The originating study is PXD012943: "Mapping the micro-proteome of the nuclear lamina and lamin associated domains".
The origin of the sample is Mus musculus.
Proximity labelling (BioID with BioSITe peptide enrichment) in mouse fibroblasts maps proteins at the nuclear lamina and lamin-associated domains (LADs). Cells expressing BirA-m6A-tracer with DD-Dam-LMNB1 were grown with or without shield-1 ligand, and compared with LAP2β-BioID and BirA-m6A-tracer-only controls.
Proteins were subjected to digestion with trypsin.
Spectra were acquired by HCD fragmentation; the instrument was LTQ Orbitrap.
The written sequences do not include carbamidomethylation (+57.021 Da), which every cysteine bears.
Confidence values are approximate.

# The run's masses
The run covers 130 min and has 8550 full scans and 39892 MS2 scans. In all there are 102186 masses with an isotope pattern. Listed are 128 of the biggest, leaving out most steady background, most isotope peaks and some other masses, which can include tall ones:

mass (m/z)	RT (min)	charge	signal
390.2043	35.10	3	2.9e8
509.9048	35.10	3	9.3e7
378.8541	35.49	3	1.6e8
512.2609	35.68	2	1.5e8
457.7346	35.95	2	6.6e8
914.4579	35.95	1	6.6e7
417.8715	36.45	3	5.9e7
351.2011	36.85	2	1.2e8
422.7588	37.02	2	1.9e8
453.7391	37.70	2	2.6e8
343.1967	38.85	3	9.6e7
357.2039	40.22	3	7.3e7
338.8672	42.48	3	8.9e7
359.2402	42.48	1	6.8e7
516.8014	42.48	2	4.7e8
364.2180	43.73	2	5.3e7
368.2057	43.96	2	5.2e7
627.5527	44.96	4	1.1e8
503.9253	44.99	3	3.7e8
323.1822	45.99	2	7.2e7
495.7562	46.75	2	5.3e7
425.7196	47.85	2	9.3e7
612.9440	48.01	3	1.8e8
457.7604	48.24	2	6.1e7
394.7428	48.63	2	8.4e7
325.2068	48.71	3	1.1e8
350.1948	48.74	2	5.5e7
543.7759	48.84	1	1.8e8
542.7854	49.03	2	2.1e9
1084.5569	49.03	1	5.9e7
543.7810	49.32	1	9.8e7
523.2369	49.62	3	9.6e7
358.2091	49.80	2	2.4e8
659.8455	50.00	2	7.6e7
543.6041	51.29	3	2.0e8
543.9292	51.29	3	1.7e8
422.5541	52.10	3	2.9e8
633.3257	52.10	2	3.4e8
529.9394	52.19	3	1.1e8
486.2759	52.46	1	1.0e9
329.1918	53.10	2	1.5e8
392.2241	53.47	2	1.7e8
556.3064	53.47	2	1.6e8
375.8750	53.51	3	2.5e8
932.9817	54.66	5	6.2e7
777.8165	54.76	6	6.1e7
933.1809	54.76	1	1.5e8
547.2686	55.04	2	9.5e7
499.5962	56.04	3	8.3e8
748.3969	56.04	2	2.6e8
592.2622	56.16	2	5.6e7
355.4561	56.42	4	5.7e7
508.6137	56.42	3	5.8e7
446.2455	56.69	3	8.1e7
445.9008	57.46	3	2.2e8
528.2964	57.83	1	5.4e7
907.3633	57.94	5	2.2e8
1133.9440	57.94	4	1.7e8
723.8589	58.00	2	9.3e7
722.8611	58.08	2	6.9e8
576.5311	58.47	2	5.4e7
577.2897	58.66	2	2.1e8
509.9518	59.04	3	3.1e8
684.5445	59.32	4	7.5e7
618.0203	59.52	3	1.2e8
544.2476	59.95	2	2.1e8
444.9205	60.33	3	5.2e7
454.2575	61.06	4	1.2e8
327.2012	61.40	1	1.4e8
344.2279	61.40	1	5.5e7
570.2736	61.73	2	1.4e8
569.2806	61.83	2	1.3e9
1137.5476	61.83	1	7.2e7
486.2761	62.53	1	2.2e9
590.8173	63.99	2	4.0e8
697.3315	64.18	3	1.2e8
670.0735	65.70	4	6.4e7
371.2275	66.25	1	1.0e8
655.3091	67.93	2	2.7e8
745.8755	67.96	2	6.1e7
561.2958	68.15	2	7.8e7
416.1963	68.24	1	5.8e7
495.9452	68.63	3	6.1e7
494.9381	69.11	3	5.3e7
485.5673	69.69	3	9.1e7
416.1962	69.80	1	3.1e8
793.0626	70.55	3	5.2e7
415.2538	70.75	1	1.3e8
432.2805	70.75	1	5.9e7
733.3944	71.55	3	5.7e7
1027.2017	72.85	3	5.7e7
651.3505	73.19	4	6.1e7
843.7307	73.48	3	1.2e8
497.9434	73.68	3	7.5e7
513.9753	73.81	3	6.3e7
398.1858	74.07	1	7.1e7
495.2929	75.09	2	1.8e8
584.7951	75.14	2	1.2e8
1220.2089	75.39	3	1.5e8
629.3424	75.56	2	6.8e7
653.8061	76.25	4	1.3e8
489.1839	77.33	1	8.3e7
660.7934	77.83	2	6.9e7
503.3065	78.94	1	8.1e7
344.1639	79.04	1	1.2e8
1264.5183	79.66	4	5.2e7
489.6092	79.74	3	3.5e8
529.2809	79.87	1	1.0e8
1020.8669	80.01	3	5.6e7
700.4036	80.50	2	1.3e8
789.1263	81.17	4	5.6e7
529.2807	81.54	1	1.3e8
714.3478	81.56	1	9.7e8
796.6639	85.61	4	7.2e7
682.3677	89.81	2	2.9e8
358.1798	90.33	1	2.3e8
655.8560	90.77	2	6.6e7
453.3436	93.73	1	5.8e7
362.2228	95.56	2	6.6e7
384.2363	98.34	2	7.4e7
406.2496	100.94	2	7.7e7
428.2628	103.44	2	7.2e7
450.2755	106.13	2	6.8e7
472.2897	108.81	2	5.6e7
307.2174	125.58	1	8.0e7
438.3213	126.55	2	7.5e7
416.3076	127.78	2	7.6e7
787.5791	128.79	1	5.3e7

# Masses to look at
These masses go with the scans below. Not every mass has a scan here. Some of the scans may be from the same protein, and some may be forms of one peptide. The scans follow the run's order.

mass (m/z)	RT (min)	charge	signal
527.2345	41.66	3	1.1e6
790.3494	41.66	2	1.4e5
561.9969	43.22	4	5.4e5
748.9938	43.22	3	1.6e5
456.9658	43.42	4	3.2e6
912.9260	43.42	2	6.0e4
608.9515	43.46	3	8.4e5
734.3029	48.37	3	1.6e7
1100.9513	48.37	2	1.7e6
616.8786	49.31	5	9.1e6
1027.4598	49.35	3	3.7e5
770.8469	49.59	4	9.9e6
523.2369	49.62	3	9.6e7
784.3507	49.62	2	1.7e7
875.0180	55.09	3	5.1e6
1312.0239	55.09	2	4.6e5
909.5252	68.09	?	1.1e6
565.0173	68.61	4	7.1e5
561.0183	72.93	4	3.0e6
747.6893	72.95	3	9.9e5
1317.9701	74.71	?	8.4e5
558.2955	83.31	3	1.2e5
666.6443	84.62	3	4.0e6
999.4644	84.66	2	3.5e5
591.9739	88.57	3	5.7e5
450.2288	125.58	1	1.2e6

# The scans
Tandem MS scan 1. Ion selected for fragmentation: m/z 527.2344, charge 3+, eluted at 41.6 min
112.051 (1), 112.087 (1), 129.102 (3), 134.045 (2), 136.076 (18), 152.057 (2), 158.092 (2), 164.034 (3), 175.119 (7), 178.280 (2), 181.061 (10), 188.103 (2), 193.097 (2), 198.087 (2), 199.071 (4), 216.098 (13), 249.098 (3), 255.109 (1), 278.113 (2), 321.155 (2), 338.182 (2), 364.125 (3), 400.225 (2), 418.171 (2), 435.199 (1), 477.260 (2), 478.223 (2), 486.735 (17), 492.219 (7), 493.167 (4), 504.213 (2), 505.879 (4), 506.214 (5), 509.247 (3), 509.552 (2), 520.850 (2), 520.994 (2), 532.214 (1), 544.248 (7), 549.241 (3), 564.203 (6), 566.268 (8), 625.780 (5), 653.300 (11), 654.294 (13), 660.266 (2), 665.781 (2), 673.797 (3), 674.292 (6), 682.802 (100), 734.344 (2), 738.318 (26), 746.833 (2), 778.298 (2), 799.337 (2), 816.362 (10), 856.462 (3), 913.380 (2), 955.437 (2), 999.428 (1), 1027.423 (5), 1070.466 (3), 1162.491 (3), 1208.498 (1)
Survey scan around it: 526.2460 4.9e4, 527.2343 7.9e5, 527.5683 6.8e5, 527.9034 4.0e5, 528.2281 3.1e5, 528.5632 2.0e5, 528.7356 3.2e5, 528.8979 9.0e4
Ions assigned:
| m/z | ion |
|---|---|
| 175.119 | y1 +R |
| 338.182 | y2 +Y |
| 509.247 | y4 +GN |
| 566.268 | y5 +G |
| 653.300 | y6 +S |
| 816.362 | y7 +Y |
| 486.735 | y8²⁺ +R |
| 544.248 | y9²⁺ +D |
| 625.780 | y10²⁺ +Y |
| 654.294 | y11²⁺ +G |
| 682.802 | y12²⁺ +G |
| 746.833 | y13²⁺ +Q |
| 216.098 | b2 +SQ |
| 158.092 | y1-NH3 |
| 321.155 | y2-NH3 |
| 435.199 | y3-NH3 |
| 492.219 | y4-NH3 |
| 549.241 | y5-NH3 |
| 799.337 | y7-NH3 |
| 955.437 | y8-NH3 |
| 478.223 | y8-NH3²⁺ |
| 1070.466 | y9-NH3 |
| 673.797 | y12-H2O²⁺ |
| 674.292 | y12-NH3²⁺ |
| 738.318 | y13-NH3²⁺ |
| 198.087 | b2-H2O |
| 199.071 | b2-NH3 |
| 255.109 | b3-H2O |
| 188.103 | a2 |
| 278.113 | internal NY |
| 112.087 | R-NH3 immonium |
| 136.076 | Y immonium |
Putative peptide: SQGGYDRYSGGNYR
Confidence: 99%
From: RNA-binding protein 3 (Rbm3, O89086)

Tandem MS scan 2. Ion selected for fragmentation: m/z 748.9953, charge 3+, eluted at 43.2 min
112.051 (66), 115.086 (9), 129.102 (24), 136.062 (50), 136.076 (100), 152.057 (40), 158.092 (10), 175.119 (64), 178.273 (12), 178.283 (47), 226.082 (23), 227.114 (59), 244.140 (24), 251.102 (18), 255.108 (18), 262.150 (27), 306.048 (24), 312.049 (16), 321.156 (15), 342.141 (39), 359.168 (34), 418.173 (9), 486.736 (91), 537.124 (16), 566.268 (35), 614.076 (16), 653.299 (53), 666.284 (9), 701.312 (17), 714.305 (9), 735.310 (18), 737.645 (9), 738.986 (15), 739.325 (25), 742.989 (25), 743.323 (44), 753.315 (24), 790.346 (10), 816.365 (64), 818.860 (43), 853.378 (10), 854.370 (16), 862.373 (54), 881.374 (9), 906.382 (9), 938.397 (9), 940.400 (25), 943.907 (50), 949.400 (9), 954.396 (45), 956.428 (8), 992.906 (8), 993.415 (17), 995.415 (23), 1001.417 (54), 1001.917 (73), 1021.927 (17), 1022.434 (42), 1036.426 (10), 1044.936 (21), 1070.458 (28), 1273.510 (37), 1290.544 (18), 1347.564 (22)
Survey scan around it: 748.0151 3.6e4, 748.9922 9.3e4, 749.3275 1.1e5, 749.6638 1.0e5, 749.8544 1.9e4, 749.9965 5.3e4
Against scan 1, the neutral mass is about 665.28 Da heavier. Recurring here: that scan's y1, y5, y6, y7 and y8²⁺. Shifted by that mass: that scan's b2 to 881.374 (b8 here).
Ions assigned:
| m/z | ion |
|---|---|
| 175.119 | y1 +R |
| 566.268 | y5 |
| 653.299 | y6 +S |
| 816.365 | y7 +Y |
| 486.736 | y8²⁺ +R |
| 790.346 | y14²⁺ |
| 818.860 | y15²⁺ +G |
| 862.373 | y16²⁺ +S |
| 943.907 | y17²⁺ +Y |
| 1001.417 | y18²⁺ +D |
| 244.140 | b2 +SR |
| 359.168 | b3 +D |
| 666.284 | b6 +YSG |
| 753.315 | b7 +S |
| 881.374 | b8 +Q |
| 938.397 | b9 +G |
| 995.415 | b10 +G |
| 1273.510 | b12 +YD |
| 954.396 | b18²⁺ |
| 158.092 | y1-NH3 |
| 321.156 | y2-NH3 |
| 1070.458 | y9-NH3 |
| 1290.544 | y11-NH3 |
| 1347.564 | y12-NH3 |
| 992.906 | y18-NH3²⁺ |
| 227.114 | b2-NH3 |
| 342.141 | b3-NH3 |
| 735.310 | b7-H2O |
| 853.378 | a8 |
| 742.989 | precursor-H2O³⁺ |
| 743.323 | precursor-NH3³⁺ |
| 251.102 | internal YS |
| 136.076 | Y immonium |
| 993.415 | y18-NH3²⁺+i |
| 1001.917 | y18²⁺+i |
Putative peptide: SRDYSGSQGGYDRYSGGNYR
Confidence: 99%
From: RNA-binding protein 3 (Rbm3, O89086)

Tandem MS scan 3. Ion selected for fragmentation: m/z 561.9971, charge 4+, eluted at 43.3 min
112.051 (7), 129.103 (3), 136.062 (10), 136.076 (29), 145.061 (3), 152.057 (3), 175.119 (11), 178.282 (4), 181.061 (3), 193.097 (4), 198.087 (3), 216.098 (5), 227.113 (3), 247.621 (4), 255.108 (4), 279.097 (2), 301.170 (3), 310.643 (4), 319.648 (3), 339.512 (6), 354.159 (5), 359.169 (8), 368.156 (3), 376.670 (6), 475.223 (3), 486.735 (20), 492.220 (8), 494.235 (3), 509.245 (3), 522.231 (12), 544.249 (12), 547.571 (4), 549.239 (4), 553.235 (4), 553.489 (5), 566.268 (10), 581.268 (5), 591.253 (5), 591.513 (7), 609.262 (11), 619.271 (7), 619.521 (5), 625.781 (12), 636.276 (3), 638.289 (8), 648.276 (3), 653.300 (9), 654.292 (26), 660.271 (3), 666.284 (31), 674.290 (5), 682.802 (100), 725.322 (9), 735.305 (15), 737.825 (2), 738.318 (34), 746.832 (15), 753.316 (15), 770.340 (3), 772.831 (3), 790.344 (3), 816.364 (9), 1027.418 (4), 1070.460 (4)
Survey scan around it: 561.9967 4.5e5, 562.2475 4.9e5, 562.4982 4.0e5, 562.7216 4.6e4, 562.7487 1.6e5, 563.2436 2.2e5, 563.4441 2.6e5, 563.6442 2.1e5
Same neutral mass as scan 2, at another charge and at about the same time. Recurring here: scan 2's b6, b7, y1, y5, y6, y7, y8²⁺ and y14²⁺.
Ions assigned:
| m/z | ion |
|---|---|
| 175.119 | y1 +R |
| 509.245 | y4 +GNY |
| 566.268 | y5 +G |
| 653.300 | y6 +S |
| 816.364 | y7 +Y |
| 486.735 | y8²⁺ +R |
| 544.249 | y9²⁺ +D |
| 625.781 | y10²⁺ +Y |
| 654.292 | y11²⁺ +G |
| 682.802 | y12²⁺ +G |
| 746.832 | y13²⁺ +Q |
| 790.344 | y14²⁺ +S |
| 359.169 | b3 +SRD |
| 522.231 | b4 +Y |
| 609.262 | b5 +S |
| 666.284 | b6 +G |
| 753.316 | b7 +S |
| 492.220 | y4-NH3 |
| 549.239 | y5-NH3 |
| 636.276 | y6-NH3 |
| 1070.460 | y9-NH3 |
| 674.290 | y12-NH3²⁺ |
| 737.825 | y13-H2O²⁺ |
| 738.318 | y13-NH3²⁺ |
| 227.113 | b2-NH3 |
| 591.253 | b5-H2O |
| 648.276 | b6-H2O |
| 735.305 | b7-H2O |
| 368.156 | b7-H2O²⁺ |
| 1027.418 | b19-NH3²⁺ |
| 494.235 | a4 |
| 581.268 | a5 |
| 638.289 | a6 |
| 725.322 | a7 |
| 145.061 | internal SG |
| 198.087 | internal SQ-H2O |
| 216.098 | internal SQ |
| 279.097 | internal DY |
| 136.076 | Y immonium |
Putative peptide: SRDYSGSQGGYDRYSGGNYR
Confidence: 99%
From: RNA-binding protein 3 (Rbm3, O89086)

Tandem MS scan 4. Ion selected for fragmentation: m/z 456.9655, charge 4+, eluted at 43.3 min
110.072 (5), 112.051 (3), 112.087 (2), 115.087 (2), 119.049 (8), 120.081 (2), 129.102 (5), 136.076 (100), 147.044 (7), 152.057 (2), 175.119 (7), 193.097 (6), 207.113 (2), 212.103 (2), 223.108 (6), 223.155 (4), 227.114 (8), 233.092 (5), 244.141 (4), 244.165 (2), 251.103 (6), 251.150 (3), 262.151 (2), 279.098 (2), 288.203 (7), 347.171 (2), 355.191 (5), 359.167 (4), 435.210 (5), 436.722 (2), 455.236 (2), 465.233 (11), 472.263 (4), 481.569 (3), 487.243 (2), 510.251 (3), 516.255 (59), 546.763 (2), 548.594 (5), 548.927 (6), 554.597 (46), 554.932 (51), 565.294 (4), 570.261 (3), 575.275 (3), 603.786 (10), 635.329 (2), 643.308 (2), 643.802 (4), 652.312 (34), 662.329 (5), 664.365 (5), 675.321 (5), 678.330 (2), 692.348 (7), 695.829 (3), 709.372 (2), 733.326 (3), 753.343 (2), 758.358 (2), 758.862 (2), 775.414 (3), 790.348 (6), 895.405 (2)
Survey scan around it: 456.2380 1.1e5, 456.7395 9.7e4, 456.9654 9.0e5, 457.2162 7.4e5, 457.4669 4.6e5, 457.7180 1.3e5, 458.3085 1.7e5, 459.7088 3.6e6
Ions assigned:
| m/z | ion |
|---|---|
| 175.119 | y1 +R |
| 262.151 | y2 +S |
| 709.372 | y6 |
| 355.191 | y6²⁺ |
| 436.722 | y7²⁺ +Y |
| 465.233 | y8²⁺ +G |
| 546.763 | y9²⁺ +Y |
| 575.275 | y10²⁺ +G |
| 603.786 | y11²⁺ +G |
| 652.312 | y12²⁺ +P |
| 435.210 | y12³⁺ |
| 487.243 | y13³⁺ +R |
| 516.255 | y14³⁺ +S |
| 554.597 | y15³⁺ +D |
| 279.098 | b2 +YD |
| 733.326 | b7 |
| 244.141 | y2-H2O |
| 472.263 | y4-NH3 |
| 635.329 | y5-NH3 |
| 692.348 | y6-NH3 |
| 643.308 | y12-H2O²⁺ |
| 643.802 | y12-NH3²⁺ |
| 251.103 | a2 |
| 212.103 | internal PGG |
| 359.167 | internal DSR |
| 112.087 | R-NH3 immonium |
| 136.076 | Y immonium |
| 554.932 | y15³⁺+i |
Putative peptide: YDSRPGGYGYGYGR(me)SR
Confidence: 85%
From: RNA-binding protein 3 (Rbm3, O89086)

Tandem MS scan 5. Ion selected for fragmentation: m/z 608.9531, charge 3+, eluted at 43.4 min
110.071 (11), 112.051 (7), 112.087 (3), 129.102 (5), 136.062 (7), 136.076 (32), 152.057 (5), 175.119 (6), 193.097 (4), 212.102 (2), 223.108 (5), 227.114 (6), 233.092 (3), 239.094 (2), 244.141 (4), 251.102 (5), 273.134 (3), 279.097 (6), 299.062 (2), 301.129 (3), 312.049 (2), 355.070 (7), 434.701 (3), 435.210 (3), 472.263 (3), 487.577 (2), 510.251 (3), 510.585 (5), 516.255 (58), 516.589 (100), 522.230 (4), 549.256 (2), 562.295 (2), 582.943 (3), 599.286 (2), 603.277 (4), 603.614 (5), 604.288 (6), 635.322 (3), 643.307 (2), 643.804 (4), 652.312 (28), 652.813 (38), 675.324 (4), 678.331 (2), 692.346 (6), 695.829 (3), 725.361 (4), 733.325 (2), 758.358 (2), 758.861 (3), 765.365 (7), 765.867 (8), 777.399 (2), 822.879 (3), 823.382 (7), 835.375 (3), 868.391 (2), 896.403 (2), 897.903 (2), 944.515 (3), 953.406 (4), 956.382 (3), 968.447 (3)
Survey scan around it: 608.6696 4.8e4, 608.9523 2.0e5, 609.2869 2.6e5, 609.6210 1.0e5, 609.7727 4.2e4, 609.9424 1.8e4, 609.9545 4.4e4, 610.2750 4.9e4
Ions assigned:
| m/z | ion |
|---|---|
| 175.119 | y1 +R |
| 652.312 | y12²⁺ |
| 516.255 | y14³⁺ +SR |
| 279.097 | b2 +YD |
| 522.230 | b4 +SR |
| 733.325 | b7 +PGG |
| 953.406 | b9 +YG |
| 244.141 | y2-H2O |
| 472.263 | y4-NH3 |
| 635.322 | y5-NH3 |
| 692.346 | y6-NH3 |
| 643.307 | y12-H2O²⁺ |
| 643.804 | y12-NH3²⁺ |
| 765.365 | y14-NH3²⁺ |
| 822.879 | y15-NH3²⁺ |
| 251.102 | a2 |
| 603.277 | precursor-NH3³⁺ |
| 212.102 | internal PGG |
| 112.087 | R-NH3 immonium |
| 136.076 | Y immonium |
| 516.589 | y14³⁺+i |
| 603.614 | precursor-NH3³⁺+i |
| 652.813 | y12²⁺+i |
| 765.867 | y14-NH3²⁺+i |
Putative peptide: YDSRPGGYGYGYGR(me)SR
Confidence: 40%
From: RNA-binding protein 3 (Rbm3, O89086), if the peptide is right

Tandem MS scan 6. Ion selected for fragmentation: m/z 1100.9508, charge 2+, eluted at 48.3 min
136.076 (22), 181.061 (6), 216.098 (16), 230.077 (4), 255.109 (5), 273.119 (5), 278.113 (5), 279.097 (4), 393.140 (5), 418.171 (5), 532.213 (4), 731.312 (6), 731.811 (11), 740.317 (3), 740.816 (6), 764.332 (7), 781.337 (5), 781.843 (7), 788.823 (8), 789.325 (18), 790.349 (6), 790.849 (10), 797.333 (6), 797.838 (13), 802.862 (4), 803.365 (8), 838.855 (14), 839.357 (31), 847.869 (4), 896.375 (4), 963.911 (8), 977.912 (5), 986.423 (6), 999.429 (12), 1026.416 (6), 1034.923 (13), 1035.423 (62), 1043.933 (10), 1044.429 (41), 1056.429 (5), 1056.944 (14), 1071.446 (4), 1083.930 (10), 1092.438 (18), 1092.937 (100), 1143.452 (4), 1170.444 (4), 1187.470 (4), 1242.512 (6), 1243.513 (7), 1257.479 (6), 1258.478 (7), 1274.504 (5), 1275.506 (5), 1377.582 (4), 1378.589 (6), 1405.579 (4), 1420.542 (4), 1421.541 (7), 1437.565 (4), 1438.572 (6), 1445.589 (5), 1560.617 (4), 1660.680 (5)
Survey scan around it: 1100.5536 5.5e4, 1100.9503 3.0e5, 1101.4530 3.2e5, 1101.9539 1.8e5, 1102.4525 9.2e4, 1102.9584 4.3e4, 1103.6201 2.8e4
Relative to scan 1, the neutral mass is about 621.21 Da heavier. Recurring here: scan 1's b2. Moved by the same mass, divided by the ion's charge: that scan's y5 to 1187.470 (y10 here), y6 to 1274.504 (y11 here), y7 to 1437.565 (y12 here), y8²⁺ to 797.333 (y13²⁺ here).
Ions assigned:
| m/z | ion |
|---|---|
| 1187.470 | y10 |
| 1274.504 | y11 +S |
| 1437.565 | y12 +Y |
| 797.333 | y13²⁺ +R |
| 216.098 | b2 +SQ |
| 273.119 | b3 +G |
| 764.332 | b7 |
| 1071.446 | b10 +YSG |
| 1242.512 | b12 +GN |
| 1405.579 | b13 +Y |
| 781.337 | b14²⁺ +R |
| 838.855 | b15²⁺ +D |
| 1034.923 | b18²⁺ +NYD |
| 230.077 | y2-H2O |
| 393.140 | y3-H2O |
| 1170.444 | y10-NH3 |
| 1257.479 | y11-NH3 |
| 1420.542 | y12-NH3 |
| 788.823 | y13-NH3²⁺ |
| 255.109 | b3-H2O |
| 1026.416 | b18-NH3²⁺ |
| 1377.582 | a13 |
| 1092.438 | precursor-NH3²⁺ |
| 278.113 | internal GGY |
| 136.076 | Y immonium |
| 781.843 | b14²⁺+i |
| 1243.513 | b12+i |
| 1258.478 | y11-NH3+i |
| 1275.506 | y11+i |
| 1378.589 | a13+i |
| 1421.541 | y12-NH3+i |
| 1438.572 | y12+i |
Putative peptide: SQGGYDRYSGGNYRDNYDN
Confidence: 99%
From: RNA-binding protein 3 (Rbm3, O89086)

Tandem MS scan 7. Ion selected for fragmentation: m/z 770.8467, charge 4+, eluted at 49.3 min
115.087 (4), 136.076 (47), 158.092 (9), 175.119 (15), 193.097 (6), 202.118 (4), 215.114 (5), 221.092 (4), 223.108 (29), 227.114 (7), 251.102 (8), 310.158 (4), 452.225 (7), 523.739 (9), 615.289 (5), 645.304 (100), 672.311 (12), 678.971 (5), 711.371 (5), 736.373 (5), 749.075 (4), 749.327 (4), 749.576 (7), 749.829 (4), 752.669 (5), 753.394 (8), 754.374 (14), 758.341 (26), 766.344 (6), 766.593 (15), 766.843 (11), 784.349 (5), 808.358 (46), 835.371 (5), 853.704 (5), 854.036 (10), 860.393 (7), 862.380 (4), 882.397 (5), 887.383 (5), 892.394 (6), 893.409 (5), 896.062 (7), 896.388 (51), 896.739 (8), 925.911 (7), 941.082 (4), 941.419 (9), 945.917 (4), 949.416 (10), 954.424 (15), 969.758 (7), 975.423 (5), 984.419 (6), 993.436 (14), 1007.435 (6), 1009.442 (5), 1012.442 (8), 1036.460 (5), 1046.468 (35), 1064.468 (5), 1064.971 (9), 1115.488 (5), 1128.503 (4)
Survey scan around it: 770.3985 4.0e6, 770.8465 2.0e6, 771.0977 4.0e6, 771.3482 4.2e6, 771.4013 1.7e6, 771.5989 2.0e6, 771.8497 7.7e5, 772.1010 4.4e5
Ions assigned:
| m/z | ion |
|---|---|
| 175.119 | y1 +R |
| 452.225 | y4 +GYG |
| 615.289 | y5 +Y |
| 672.311 | y6 +G |
| 835.371 | y7 +Y |
| 892.394 | y8 +G |
| 949.416 | y9 +G |
| 1046.468 | y10 +P |
| 523.739 | y10²⁺ |
| 645.304 | y12²⁺ +SR |
| 784.349 | y14²⁺ +YD |
| 758.341 | y21³⁺ |
| 853.704 | y25³⁺ |
| 251.102 | b2 +SY |
| 808.358 | b8 |
| 993.436 | b10 +QG |
| 896.388 | b17²⁺ |
| 678.971 | b19³⁺ +SR |
| 896.062 | b26³⁺ |
| 158.092 | y1-NH3 |
| 215.114 | y2-NH3 |
| 882.397 | y16-NH3²⁺ |
| 925.911 | y17-NH3²⁺ |
| 954.424 | y18-NH3²⁺ |
| 1064.468 | y20-NH3²⁺ |
| 1128.503 | y21-NH3²⁺ |
| 975.423 | b10-H2O |
| 887.383 | b17-H2O²⁺ |
| 1009.442 | b19-NH3²⁺ |
| 223.108 | a2 |
| 766.344 | precursor-H2O⁴⁺ |
| 766.593 | precursor-NH3⁴⁺ |
| 193.097 | internal GY-CO |
| 221.092 | internal GY |
| 136.076 | Y immonium |
| 766.843 | precursor-NH3⁴⁺+i |
| 854.036 | y25³⁺+i |
| 1064.971 | y20-NH3²⁺+i |
Putative peptide: SYSR(me2)GGGDQGYGSGRYDSRPGGYGYGYGR
Confidence: 80%
From: RNA-binding protein 3 (Rbm3, O89086), if the peptide is right

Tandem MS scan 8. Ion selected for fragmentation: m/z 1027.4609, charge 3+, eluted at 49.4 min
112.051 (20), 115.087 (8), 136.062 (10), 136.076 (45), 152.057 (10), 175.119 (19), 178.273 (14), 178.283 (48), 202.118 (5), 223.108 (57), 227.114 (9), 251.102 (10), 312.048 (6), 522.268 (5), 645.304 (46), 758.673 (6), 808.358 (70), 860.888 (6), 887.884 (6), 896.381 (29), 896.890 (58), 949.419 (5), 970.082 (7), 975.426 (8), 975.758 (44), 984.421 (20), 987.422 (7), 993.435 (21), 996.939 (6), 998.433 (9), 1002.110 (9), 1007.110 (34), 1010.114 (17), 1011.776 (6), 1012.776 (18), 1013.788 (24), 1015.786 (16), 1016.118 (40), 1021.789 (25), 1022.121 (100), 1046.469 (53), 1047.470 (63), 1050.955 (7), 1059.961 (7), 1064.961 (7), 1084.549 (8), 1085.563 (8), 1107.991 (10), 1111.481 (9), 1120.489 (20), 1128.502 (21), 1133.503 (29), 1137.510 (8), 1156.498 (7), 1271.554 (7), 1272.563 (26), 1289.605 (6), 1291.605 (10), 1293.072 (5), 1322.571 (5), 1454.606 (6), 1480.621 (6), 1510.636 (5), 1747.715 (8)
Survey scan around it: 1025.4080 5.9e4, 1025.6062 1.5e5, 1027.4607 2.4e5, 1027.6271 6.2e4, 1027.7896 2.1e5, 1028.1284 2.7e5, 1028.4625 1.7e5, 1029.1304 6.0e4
Ions assigned:
| m/z | ion |
|---|---|
| 175.119 | y1 +R |
| 949.419 | y9 |
| 1046.469 | y10 +P |
| 1289.605 | y12 +SR |
| 645.304 | y12²⁺ |
| 251.102 | b2 +SY |
| 522.268 | b4 +SR(me2) |
| 808.358 | b8 |
| 993.435 | b10 +QG |
| 1156.498 | b11 +Y |
| 896.381 | b17²⁺ |
| 1272.563 | y12-NH3 |
| 1128.502 | y21-NH3²⁺ |
| 1271.554 | y25-NH3²⁺ |
| 975.426 | b10-H2O |
| 887.884 | b17-NH3²⁺ |
| 223.108 | a2 |
| 1021.789 | precursor-NH3³⁺ |
| 136.076 | Y immonium |
| 896.890 | b17²⁺+i |
| 1047.470 | y10+i |
Putative peptide: SYSR(me2)GGGDQGYGSGRYDSRPGGYGYGYGR
Confidence: 35%
From: RNA-binding protein 3 (Rbm3, O89086), if the peptide is right

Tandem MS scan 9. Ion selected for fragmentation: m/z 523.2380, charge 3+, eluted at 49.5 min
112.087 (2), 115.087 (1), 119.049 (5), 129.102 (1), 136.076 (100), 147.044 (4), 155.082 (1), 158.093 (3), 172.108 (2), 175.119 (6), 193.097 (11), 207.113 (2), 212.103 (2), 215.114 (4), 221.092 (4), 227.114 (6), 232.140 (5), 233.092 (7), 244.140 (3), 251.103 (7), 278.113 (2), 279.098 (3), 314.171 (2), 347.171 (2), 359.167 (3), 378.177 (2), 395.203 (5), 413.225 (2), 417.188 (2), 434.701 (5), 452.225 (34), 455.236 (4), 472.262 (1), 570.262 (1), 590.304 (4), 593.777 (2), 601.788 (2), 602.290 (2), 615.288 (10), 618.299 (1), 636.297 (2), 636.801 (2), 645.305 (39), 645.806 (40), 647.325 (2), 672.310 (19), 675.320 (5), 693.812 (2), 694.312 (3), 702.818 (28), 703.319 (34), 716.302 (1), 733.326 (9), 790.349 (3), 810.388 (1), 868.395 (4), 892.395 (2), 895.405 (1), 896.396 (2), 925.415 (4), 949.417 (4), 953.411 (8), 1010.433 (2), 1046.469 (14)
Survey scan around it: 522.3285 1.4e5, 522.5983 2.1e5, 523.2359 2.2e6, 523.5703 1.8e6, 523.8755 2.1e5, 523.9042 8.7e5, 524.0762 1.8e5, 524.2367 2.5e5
Relative to scan 4, the neutral mass is about 257.14 Da lighter. The peaks in common include that scan's b2, b7 and y1. Shifted by that mass: that scan's y6 to 452.225 (y4 here).
Ions assigned:
| m/z | ion |
|---|---|
| 175.119 | y1 +R |
| 232.140 | y2 +G |
| 395.203 | y3 +Y |
| 452.225 | y4 +G |
| 615.288 | y5 +Y |
| 672.310 | y6 +G |
| 892.395 | y8 +GY |
| 949.417 | y9 +G |
| 1046.469 | y10 +P |
| 601.788 | y11²⁺ +R |
| 645.305 | y12²⁺ +S |
| 702.818 | y13²⁺ +D |
| 279.098 | b2 +YD |
| 733.326 | b7 |
| 896.396 | b8 +Y |
| 953.411 | b9 +G |
| 158.093 | y1-NH3 |
| 215.114 | y2-NH3 |
| 378.177 | y3-NH3 |
| 636.297 | y12-H2O²⁺ |
| 693.812 | y13-H2O²⁺ |
| 716.302 | b7-NH3 |
| 251.103 | a2 |
| 868.395 | a8 |
| 925.415 | a9 |
| 155.082 | internal PG |
| 193.097 | internal GY-CO |
| 212.103 | internal PGG |
| 221.092 | internal GY |
| 244.140 | internal SR |
| 278.113 | internal GGY |
| 359.167 | internal DSR |
| 112.087 | R-NH3 immonium |
| 136.076 | Y immonium |
| 602.290 | y11²⁺+i |
| 636.801 | y12-H2O²⁺+i |
| 645.806 | y12²⁺+i |
| 694.312 | y13-H2O²⁺+i |
| 703.319 | y13²⁺+i |
Putative peptide: YDSRPGGYGYGYGR
Confidence: 99%
From: RNA-binding protein 3 (Rbm3, O89086)

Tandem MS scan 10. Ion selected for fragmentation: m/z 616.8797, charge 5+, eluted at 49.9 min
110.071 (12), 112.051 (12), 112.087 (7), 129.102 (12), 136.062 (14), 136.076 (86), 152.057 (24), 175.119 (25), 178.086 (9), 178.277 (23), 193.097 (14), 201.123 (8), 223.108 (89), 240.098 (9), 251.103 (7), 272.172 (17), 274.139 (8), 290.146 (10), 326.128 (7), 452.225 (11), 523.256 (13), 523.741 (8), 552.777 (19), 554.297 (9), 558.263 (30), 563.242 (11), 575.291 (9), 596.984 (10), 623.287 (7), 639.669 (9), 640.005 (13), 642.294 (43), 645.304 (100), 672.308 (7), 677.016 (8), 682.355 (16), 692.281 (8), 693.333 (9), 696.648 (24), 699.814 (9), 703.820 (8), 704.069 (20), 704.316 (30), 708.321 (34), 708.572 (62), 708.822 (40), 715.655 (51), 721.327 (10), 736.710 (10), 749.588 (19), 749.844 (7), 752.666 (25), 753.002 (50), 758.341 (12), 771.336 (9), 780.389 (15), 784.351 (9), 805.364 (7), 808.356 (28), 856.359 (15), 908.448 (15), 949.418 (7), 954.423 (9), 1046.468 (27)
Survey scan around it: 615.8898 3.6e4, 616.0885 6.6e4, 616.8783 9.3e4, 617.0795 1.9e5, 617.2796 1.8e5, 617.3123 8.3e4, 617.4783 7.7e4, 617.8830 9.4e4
Against scan 9, the neutral mass is about 1512.67 Da heavier. Recurring here: that scan's y1, y4, y6, y9, y10 and y12²⁺.
Ions assigned:
| m/z | ion |
|---|---|
| 175.119 | y1 +R |
| 452.225 | y4 +GYG |
| 672.308 | y6 +GY |
| 949.418 | y9 +GGY |
| 1046.468 | y10 +P |
| 523.741 | y10²⁺ |
| 645.304 | y12²⁺ +SR |
| 784.351 | y14²⁺ +YD |
| 623.287 | y17³⁺ +SGR |
| 642.294 | y18³⁺ +G |
| 696.648 | y19³⁺ +Y |
| 715.655 | y20³⁺ +G |
| 758.341 | y21³⁺ +Q |
| 251.103 | b2 +SY |
| 290.146 | b5²⁺ +SR(me2)G |
| 693.333 | b7 +GG |
| 808.356 | b8 +D |
| 954.423 | y18-NH3²⁺ |
| 223.108 | a2 |
| 272.172 | internal SR(me2) |
| 112.087 | R-NH3 immonium |
| 136.076 | Y immonium |
Putative peptide: SYSR(me2)GGGDQGYGSGRYDSRPGGYGYGYGR
Confidence: 80%
From: RNA-binding protein 3 (Rbm3, O89086), if the peptide is right

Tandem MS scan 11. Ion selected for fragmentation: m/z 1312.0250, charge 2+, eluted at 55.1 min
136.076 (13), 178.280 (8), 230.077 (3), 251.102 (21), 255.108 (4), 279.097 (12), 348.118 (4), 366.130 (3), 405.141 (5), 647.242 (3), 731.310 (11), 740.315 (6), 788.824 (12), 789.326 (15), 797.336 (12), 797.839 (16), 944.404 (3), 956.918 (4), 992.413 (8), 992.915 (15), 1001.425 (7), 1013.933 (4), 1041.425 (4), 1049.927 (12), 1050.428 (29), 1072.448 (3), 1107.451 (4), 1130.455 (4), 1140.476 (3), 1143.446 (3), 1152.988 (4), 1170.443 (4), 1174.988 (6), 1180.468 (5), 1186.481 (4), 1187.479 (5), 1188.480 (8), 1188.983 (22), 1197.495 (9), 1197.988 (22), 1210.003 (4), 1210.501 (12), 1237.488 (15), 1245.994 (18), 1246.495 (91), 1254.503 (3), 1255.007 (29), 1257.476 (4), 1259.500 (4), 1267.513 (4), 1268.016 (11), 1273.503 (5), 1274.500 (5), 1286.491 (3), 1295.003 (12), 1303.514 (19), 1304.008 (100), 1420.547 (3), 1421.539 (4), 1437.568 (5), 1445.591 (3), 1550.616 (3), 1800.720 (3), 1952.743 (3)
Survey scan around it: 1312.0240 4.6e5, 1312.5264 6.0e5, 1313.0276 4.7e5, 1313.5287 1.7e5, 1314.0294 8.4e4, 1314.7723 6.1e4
Against scan 6, this peptide measures about 422.15 Da heavier. Shared peaks include that scan's y10, y11, y12 and y13²⁺. Shifted by that mass, divided by the ion's charge: that scan's b7 to 1186.481 (b11 here), b14²⁺ to 992.413 (b18²⁺ here), b15²⁺ to 1049.927 (b19²⁺ here), b18²⁺ to 1245.994 (b22²⁺ here).
Ions assigned:
| m/z | ion |
|---|---|
| 1130.455 | y9 |
| 1187.479 | y10 +G |
| 1274.500 | y11 +S |
| 1437.568 | y12 +Y |
| 797.336 | y13²⁺ +R |
| 1254.503 | y22²⁺ |
| 279.097 | b2 +DY |
| 366.130 | b3 +S |
| 1186.481 | b11 |
| 1550.616 | b15 |
| 992.413 | b18²⁺ +NYR |
| 1049.927 | b19²⁺ +D |
| 1188.480 | b21²⁺ +NY |
| 1245.994 | b22²⁺ +D |
| 230.077 | y2-H2O |
| 1170.443 | y10-NH3 |
| 1257.476 | y11-NH3 |
| 1420.547 | y12-NH3 |
| 788.824 | y13-NH3²⁺ |
| 348.118 | b3-H2O |
| 405.141 | b4-H2O |
| 1041.425 | b19-NH3²⁺ |
| 1237.488 | b22-NH3²⁺ |
| 251.102 | a2 |
| 1303.514 | precursor-NH3²⁺ |
| 136.076 | Y immonium |
| 789.326 | y13-NH3²⁺+i |
| 797.839 | y13²⁺+i |
| 992.915 | b18²⁺+i |
| 1050.428 | b19²⁺+i |
| 1188.983 | b21²⁺+i |
| 1421.539 | y12-NH3+i |
Putative peptide: DYSGSQGGYDRYSGGNYRDNYDN
Confidence: 99%
From: RNA-binding protein 3 (Rbm3, O89086)

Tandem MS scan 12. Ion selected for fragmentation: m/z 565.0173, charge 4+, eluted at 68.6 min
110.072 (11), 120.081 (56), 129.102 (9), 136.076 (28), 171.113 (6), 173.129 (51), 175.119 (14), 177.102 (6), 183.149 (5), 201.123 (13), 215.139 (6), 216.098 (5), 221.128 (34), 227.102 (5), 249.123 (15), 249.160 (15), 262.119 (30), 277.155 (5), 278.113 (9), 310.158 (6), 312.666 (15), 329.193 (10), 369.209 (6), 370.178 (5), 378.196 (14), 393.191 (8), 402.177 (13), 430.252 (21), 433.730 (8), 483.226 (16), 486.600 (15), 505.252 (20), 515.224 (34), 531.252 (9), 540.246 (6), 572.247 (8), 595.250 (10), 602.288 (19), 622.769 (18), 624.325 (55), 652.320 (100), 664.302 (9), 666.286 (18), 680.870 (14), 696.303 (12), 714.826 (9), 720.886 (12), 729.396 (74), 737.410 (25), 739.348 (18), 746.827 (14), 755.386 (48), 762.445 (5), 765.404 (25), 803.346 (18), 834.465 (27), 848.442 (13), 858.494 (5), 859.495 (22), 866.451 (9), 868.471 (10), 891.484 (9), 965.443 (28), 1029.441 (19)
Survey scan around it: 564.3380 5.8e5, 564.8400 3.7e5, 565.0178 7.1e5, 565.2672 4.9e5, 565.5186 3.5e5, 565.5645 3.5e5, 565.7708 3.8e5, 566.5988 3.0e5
Ions assigned:
| m/z | ion |
|---|---|
| 175.119 | y1 +R |
| 393.191 | y3 +AM(ox) |
| 595.250 | y5 +SD |
| 666.286 | y6 +A |
| 803.346 | y7 +H |
| 402.177 | y7²⁺ |
| 1029.441 | y9 +PE |
| 515.224 | y9²⁺ |
| 572.247 | y10²⁺ +N |
| 622.769 | y11²⁺ +T |
| 696.303 | y12²⁺ +F |
| 746.827 | y13²⁺ +T |
| 505.252 | b5 |
| 652.320 | b6 +F |
| 765.404 | b7 +I |
| 866.451 | b8 +T |
| 433.730 | b8²⁺ |
| 329.193 | y3-CH4SO |
| 531.252 | y5-CH4SO |
| 602.288 | y6-CH4SO |
| 739.348 | y7-CH4SO |
| 370.178 | y7-CH4SO²⁺ |
| 965.443 | y9-CH4SO |
| 483.226 | y9-CH4SO²⁺ |
| 540.246 | y10-CH4SO²⁺ |
| 664.302 | y12-CH4SO²⁺ |
| 714.826 | y13-CH4SO²⁺ |
| 848.442 | b8-H2O |
| 624.325 | a6 |
| 737.410 | a7 |
| 262.119 | internal GFG |
| 110.072 | H immonium |
| 120.081 | F immonium |
Putative peptide: SRGFGFITFTNPEHASDAM(ox)R
Confidence: 99%
From: RNA-binding protein 3 (Rbm3, O89086)

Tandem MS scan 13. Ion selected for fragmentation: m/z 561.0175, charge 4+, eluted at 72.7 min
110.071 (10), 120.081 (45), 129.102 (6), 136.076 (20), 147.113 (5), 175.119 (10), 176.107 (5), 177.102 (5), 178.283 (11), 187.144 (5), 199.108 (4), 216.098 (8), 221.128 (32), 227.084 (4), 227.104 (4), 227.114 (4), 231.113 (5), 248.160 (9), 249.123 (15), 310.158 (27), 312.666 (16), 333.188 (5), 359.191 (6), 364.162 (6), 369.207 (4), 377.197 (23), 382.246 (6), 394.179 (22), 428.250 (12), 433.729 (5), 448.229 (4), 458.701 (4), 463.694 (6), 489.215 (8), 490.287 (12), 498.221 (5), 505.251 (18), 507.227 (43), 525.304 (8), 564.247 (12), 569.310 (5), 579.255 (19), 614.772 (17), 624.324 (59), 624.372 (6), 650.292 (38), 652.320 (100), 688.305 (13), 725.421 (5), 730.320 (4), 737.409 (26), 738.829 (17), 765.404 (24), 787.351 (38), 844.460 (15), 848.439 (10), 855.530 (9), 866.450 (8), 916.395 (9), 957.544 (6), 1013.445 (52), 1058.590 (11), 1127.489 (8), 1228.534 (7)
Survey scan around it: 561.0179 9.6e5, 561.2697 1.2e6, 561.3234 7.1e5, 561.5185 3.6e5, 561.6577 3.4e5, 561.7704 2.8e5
Compared with scan 12, the neutral mass is about 16.00 Da lighter. Shared peaks include that scan's b5, b6, b7, b8, b8²⁺ and y1. Moved by the same mass, divided by the ion's charge: that scan's y3 to 377.197, y5 to 579.255, y6 to 650.292, y7 to 787.351, y7²⁺ to 394.179.
Ions assigned:
| m/z | ion |
|---|---|
| 175.119 | y1 +R |
| 377.197 | y3 +AM |
| 579.255 | y5 +SD |
| 650.292 | y6 +A |
| 787.351 | y7 +H |
| 394.179 | y7²⁺ |
| 916.395 | y8 +E |
| 458.701 | y8²⁺ |
| 1013.445 | y9 +P |
| 507.227 | y9²⁺ |
| 1127.489 | y10 +N |
| 564.247 | y10²⁺ |
| 1228.534 | y11 +T |
| 614.772 | y11²⁺ |
| 688.305 | y12²⁺ +F |
| 738.829 | y13²⁺ +T |
| 448.229 | b4 |
| 505.251 | b5 +G |
| 652.320 | b6 +F |
| 765.404 | b7 +I |
| 866.450 | b8 +T |
| 433.729 | b8²⁺ |
| 498.221 | y9-H2O²⁺ |
| 730.320 | y13-NH3²⁺ |
| 227.114 | b2-NH3 |
| 848.439 | b8-H2O |
| 624.324 | a6 |
| 737.409 | a7 |
| 199.108 | internal PE-CO |
| 216.098 | internal TN |
| 221.128 | internal TF-CO |
| 227.104 | internal PE |
| 231.113 | internal TF-H2O |
| 249.123 | internal TF |
| 364.162 | internal PEH |
| 110.071 | H immonium |
| 120.081 | F immonium |
Putative peptide: SRGFGFITFTNPEHASDAMR
Confidence: 99%
From: RNA-binding protein 3 (Rbm3, O89086)

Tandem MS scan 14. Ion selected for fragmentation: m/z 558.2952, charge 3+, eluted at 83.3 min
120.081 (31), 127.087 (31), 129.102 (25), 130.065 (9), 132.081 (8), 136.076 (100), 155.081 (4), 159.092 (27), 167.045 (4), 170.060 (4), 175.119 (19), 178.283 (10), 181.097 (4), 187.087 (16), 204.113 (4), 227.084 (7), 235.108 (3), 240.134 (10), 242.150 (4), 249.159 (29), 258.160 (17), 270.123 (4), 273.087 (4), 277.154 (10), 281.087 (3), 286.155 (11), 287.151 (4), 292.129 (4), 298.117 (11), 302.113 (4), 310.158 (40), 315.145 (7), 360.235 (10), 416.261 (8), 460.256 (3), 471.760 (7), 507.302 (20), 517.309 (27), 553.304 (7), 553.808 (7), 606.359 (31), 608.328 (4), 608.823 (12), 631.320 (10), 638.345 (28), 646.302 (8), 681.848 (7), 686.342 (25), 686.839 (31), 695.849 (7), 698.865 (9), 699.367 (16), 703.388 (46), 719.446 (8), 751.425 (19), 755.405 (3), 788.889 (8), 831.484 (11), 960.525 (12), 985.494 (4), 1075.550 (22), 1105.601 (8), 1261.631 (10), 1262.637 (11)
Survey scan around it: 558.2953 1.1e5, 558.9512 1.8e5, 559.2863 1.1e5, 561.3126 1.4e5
Ions assigned:
| m/z | ion |
|---|---|
| 175.119 | y1 +R |
| 360.235 | y3 +GK |
| 507.302 | y4 +F |
| 638.345 | y5 +M |
| 751.425 | y6 +I |
| 1105.601 | y7 +K(bio) |
| 553.304 | y7²⁺ |
| 698.865 | y9²⁺ +YQ |
| 755.405 | y10²⁺ +L |
| 277.154 | b2 +YL |
| 608.823 | y8-NH3²⁺ |
| 249.159 | a2 |
| 646.302 | internal YQK(bio) |
| 120.081 | F immonium |
| 136.076 | Y immonium |
| 553.808 | y7²⁺+i |
Putative peptide: YLYQK(bio)IMFGKR
Confidence: 90%
From: Pescadillo homolog (Pes1, Q9EQ61)

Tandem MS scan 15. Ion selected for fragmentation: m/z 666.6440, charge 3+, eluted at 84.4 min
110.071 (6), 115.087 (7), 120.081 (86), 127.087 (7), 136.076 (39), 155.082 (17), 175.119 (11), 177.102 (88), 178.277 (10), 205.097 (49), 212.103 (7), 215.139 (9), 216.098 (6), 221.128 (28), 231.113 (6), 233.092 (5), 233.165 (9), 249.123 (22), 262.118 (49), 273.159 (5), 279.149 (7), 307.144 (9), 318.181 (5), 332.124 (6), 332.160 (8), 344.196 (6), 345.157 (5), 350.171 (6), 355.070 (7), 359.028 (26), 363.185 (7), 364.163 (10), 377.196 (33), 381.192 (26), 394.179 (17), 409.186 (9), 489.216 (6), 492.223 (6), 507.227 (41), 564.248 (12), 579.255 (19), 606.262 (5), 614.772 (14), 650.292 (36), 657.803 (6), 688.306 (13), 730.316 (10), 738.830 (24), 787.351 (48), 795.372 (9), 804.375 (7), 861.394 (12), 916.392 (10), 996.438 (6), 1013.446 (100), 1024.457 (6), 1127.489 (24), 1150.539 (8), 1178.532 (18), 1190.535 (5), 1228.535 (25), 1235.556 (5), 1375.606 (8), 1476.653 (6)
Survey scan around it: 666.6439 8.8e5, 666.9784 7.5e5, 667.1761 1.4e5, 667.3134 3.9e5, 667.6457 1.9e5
Compared with scan 13, the neutral mass is about 243.13 Da lighter. Recurring here: scan 13's y9, y9²⁺, y10, y10²⁺, y11, y11²⁺, y12²⁺ and y13²⁺. Moved by the same mass: scan 13's b4 to 205.097 (b2 here), b5 to 262.118 (b3 here), b6 to 409.186 (b4 here).
Ions assigned:
| m/z | ion |
|---|---|
| 175.119 | y1 +R |
| 377.196 | y3 +AM |
| 492.223 | y4 +D |
| 579.255 | y5 +S |
| 650.292 | y6 +A |
| 787.351 | y7 +H |
| 394.179 | y7²⁺ |
| 916.392 | y8 +E |
| 1013.446 | y9 +P |
| 507.227 | y9²⁺ |
| 1127.489 | y10 +N |
| 564.248 | y10²⁺ |
| 1228.535 | y11 +T |
| 614.772 | y11²⁺ |
| 1375.606 | y12 +F |
| 688.306 | y12²⁺ |
| 1476.653 | y13 +T |
| 738.830 | y13²⁺ |
| 795.372 | y14²⁺ +I |
| 205.097 | b2 +GF |
| 262.118 | b3 +G |
| 409.186 | b4 +F |
| 606.262 | y11-NH3²⁺ |
| 730.316 | y13-NH3²⁺ |
| 177.102 | a2 |
| 381.192 | a4 |
| 212.103 | internal NP |
| 215.139 | internal IT |
| 216.098 | internal TN |
| 221.128 | internal TF-CO |
| 231.113 | internal TF-H2O |
| 249.123 | internal TF |
| 318.181 | internal GFI |
| 332.160 | internal TFT-H2O |
| 350.171 | internal TFT |
| 364.163 | internal PEH |
| 110.071 | H immonium |
| 120.081 | F immonium |
Putative peptide: GFGFITFTNPEHASDAMR
Confidence: 99%
From: RNA-binding protein 3 (Rbm3, O89086)

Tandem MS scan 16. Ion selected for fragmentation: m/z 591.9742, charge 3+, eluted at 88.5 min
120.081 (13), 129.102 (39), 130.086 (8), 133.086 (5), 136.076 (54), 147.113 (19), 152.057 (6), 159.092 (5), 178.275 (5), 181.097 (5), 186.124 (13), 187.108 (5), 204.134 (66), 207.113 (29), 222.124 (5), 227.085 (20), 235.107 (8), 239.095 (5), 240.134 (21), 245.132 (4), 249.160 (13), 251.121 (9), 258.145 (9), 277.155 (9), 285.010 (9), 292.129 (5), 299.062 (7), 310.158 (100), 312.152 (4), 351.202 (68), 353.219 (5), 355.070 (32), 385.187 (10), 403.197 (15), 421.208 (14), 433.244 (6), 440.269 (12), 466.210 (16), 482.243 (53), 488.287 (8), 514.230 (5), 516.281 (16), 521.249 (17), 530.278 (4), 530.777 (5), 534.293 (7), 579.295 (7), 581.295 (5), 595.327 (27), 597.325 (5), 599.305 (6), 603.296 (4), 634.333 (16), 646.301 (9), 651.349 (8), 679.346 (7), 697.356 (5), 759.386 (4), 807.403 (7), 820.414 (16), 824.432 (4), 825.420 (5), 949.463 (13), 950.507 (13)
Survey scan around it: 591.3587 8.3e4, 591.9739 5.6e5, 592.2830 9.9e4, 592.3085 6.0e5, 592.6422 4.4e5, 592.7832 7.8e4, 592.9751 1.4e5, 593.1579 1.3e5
Ions assigned:
| m/z | ion |
|---|---|
| 147.113 | y1 +K |
| 204.134 | y2 +G |
| 351.202 | y3 +F |
| 482.243 | y4 +M |
| 595.327 | y5 +I |
| 258.145 | b2 +EK |
| 421.208 | b3 +Y |
| 534.293 | b4 +L |
| 697.356 | b5 +Y |
| 825.420 | b6 +Q |
| 129.102 | y1-H2O |
| 130.086 | y1-NH3 |
| 186.124 | y2-H2O |
| 187.108 | y2-NH3 |
| 240.134 | b2-H2O |
| 403.197 | b3-H2O |
| 516.281 | b4-H2O |
| 679.346 | b5-H2O |
| 807.403 | b6-H2O |
| 581.295 | b7-H2O²⁺ |
| 245.132 | internal IM |
| 249.160 | internal YL-CO |
| 277.155 | internal YL |
| 292.129 | internal YQ |
| 599.305 | internal K(bio)IM |
| 646.301 | internal YQK(bio) |
| 759.386 | internal LYQK(bio) |
| 120.081 | F immonium |
| 136.076 | Y immonium |
Putative peptide: EKYLYQK(bio)IMFGK
Confidence: 90%
From: Pescadillo homolog (Pes1, Q9EQ61)

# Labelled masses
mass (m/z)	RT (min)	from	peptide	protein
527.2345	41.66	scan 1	SQGGYDRYSGGNYR	Rbm3
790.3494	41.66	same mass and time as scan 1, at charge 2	SQGGYDRYSGGNYR	Rbm3
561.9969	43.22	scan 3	SRDYSGSQGGYDRYSGGNYR	Rbm3
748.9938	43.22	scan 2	SRDYSGSQGGYDRYSGGNYR	Rbm3
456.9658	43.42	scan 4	YDSRPGGYGYGYGR(me)SR	Rbm3
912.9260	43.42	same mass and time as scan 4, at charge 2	YDSRPGGYGYGYGR(me)SR	Rbm3
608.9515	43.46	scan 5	YDSRPGGYGYGYGR(me)SR (only a guess)	Rbm3, if the peptide is right
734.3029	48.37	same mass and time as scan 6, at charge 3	SQGGYDRYSGGNYRDNYDN	Rbm3
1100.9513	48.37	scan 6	SQGGYDRYSGGNYRDNYDN	Rbm3
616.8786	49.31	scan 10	SYSR(me2)GGGDQGYGSGRYDSRPGGYGYGYGR (uncertain)	Rbm3, if the peptide is right
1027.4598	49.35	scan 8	SYSR(me2)GGGDQGYGSGRYDSRPGGYGYGYGR (only a guess)	Rbm3, if the peptide is right
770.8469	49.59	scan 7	SYSR(me2)GGGDQGYGSGRYDSRPGGYGYGYGR (uncertain)	Rbm3, if the peptide is right
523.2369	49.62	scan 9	YDSRPGGYGYGYGR	Rbm3
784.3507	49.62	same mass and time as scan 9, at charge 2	YDSRPGGYGYGYGR	Rbm3
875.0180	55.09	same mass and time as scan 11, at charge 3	DYSGSQGGYDRYSGGNYRDNYDN	Rbm3
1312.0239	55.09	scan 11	DYSGSQGGYDRYSGGNYRDNYDN	Rbm3
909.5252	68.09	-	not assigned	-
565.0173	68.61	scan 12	SRGFGFITFTNPEHASDAM(ox)R	Rbm3
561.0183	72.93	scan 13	SRGFGFITFTNPEHASDAMR	Rbm3
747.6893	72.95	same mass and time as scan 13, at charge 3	SRGFGFITFTNPEHASDAMR	Rbm3
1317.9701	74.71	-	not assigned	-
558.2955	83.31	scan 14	YLYQK(bio)IMFGKR	Pes1
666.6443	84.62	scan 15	GFGFITFTNPEHASDAMR	Rbm3
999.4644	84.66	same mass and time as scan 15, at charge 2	GFGFITFTNPEHASDAMR	Rbm3
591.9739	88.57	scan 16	EKYLYQK(bio)IMFGK	Pes1
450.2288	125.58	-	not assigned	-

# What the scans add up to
- Scans 1, 2, 3, 4, 6, 9, 11, 12, 13 and 15: 8 peptides of RNA-binding protein 3 (Rbm3, O89086). These scans cover residues 46-65 and 115-153 of its 153 residues. Scans 5, 7, 8 and 10 may belong here too.
- Scans 14 and 16: 2 peptides of Pescadillo homolog (Pes1, Q9EQ61). These scans cover residues 540-552 of its 584 residues.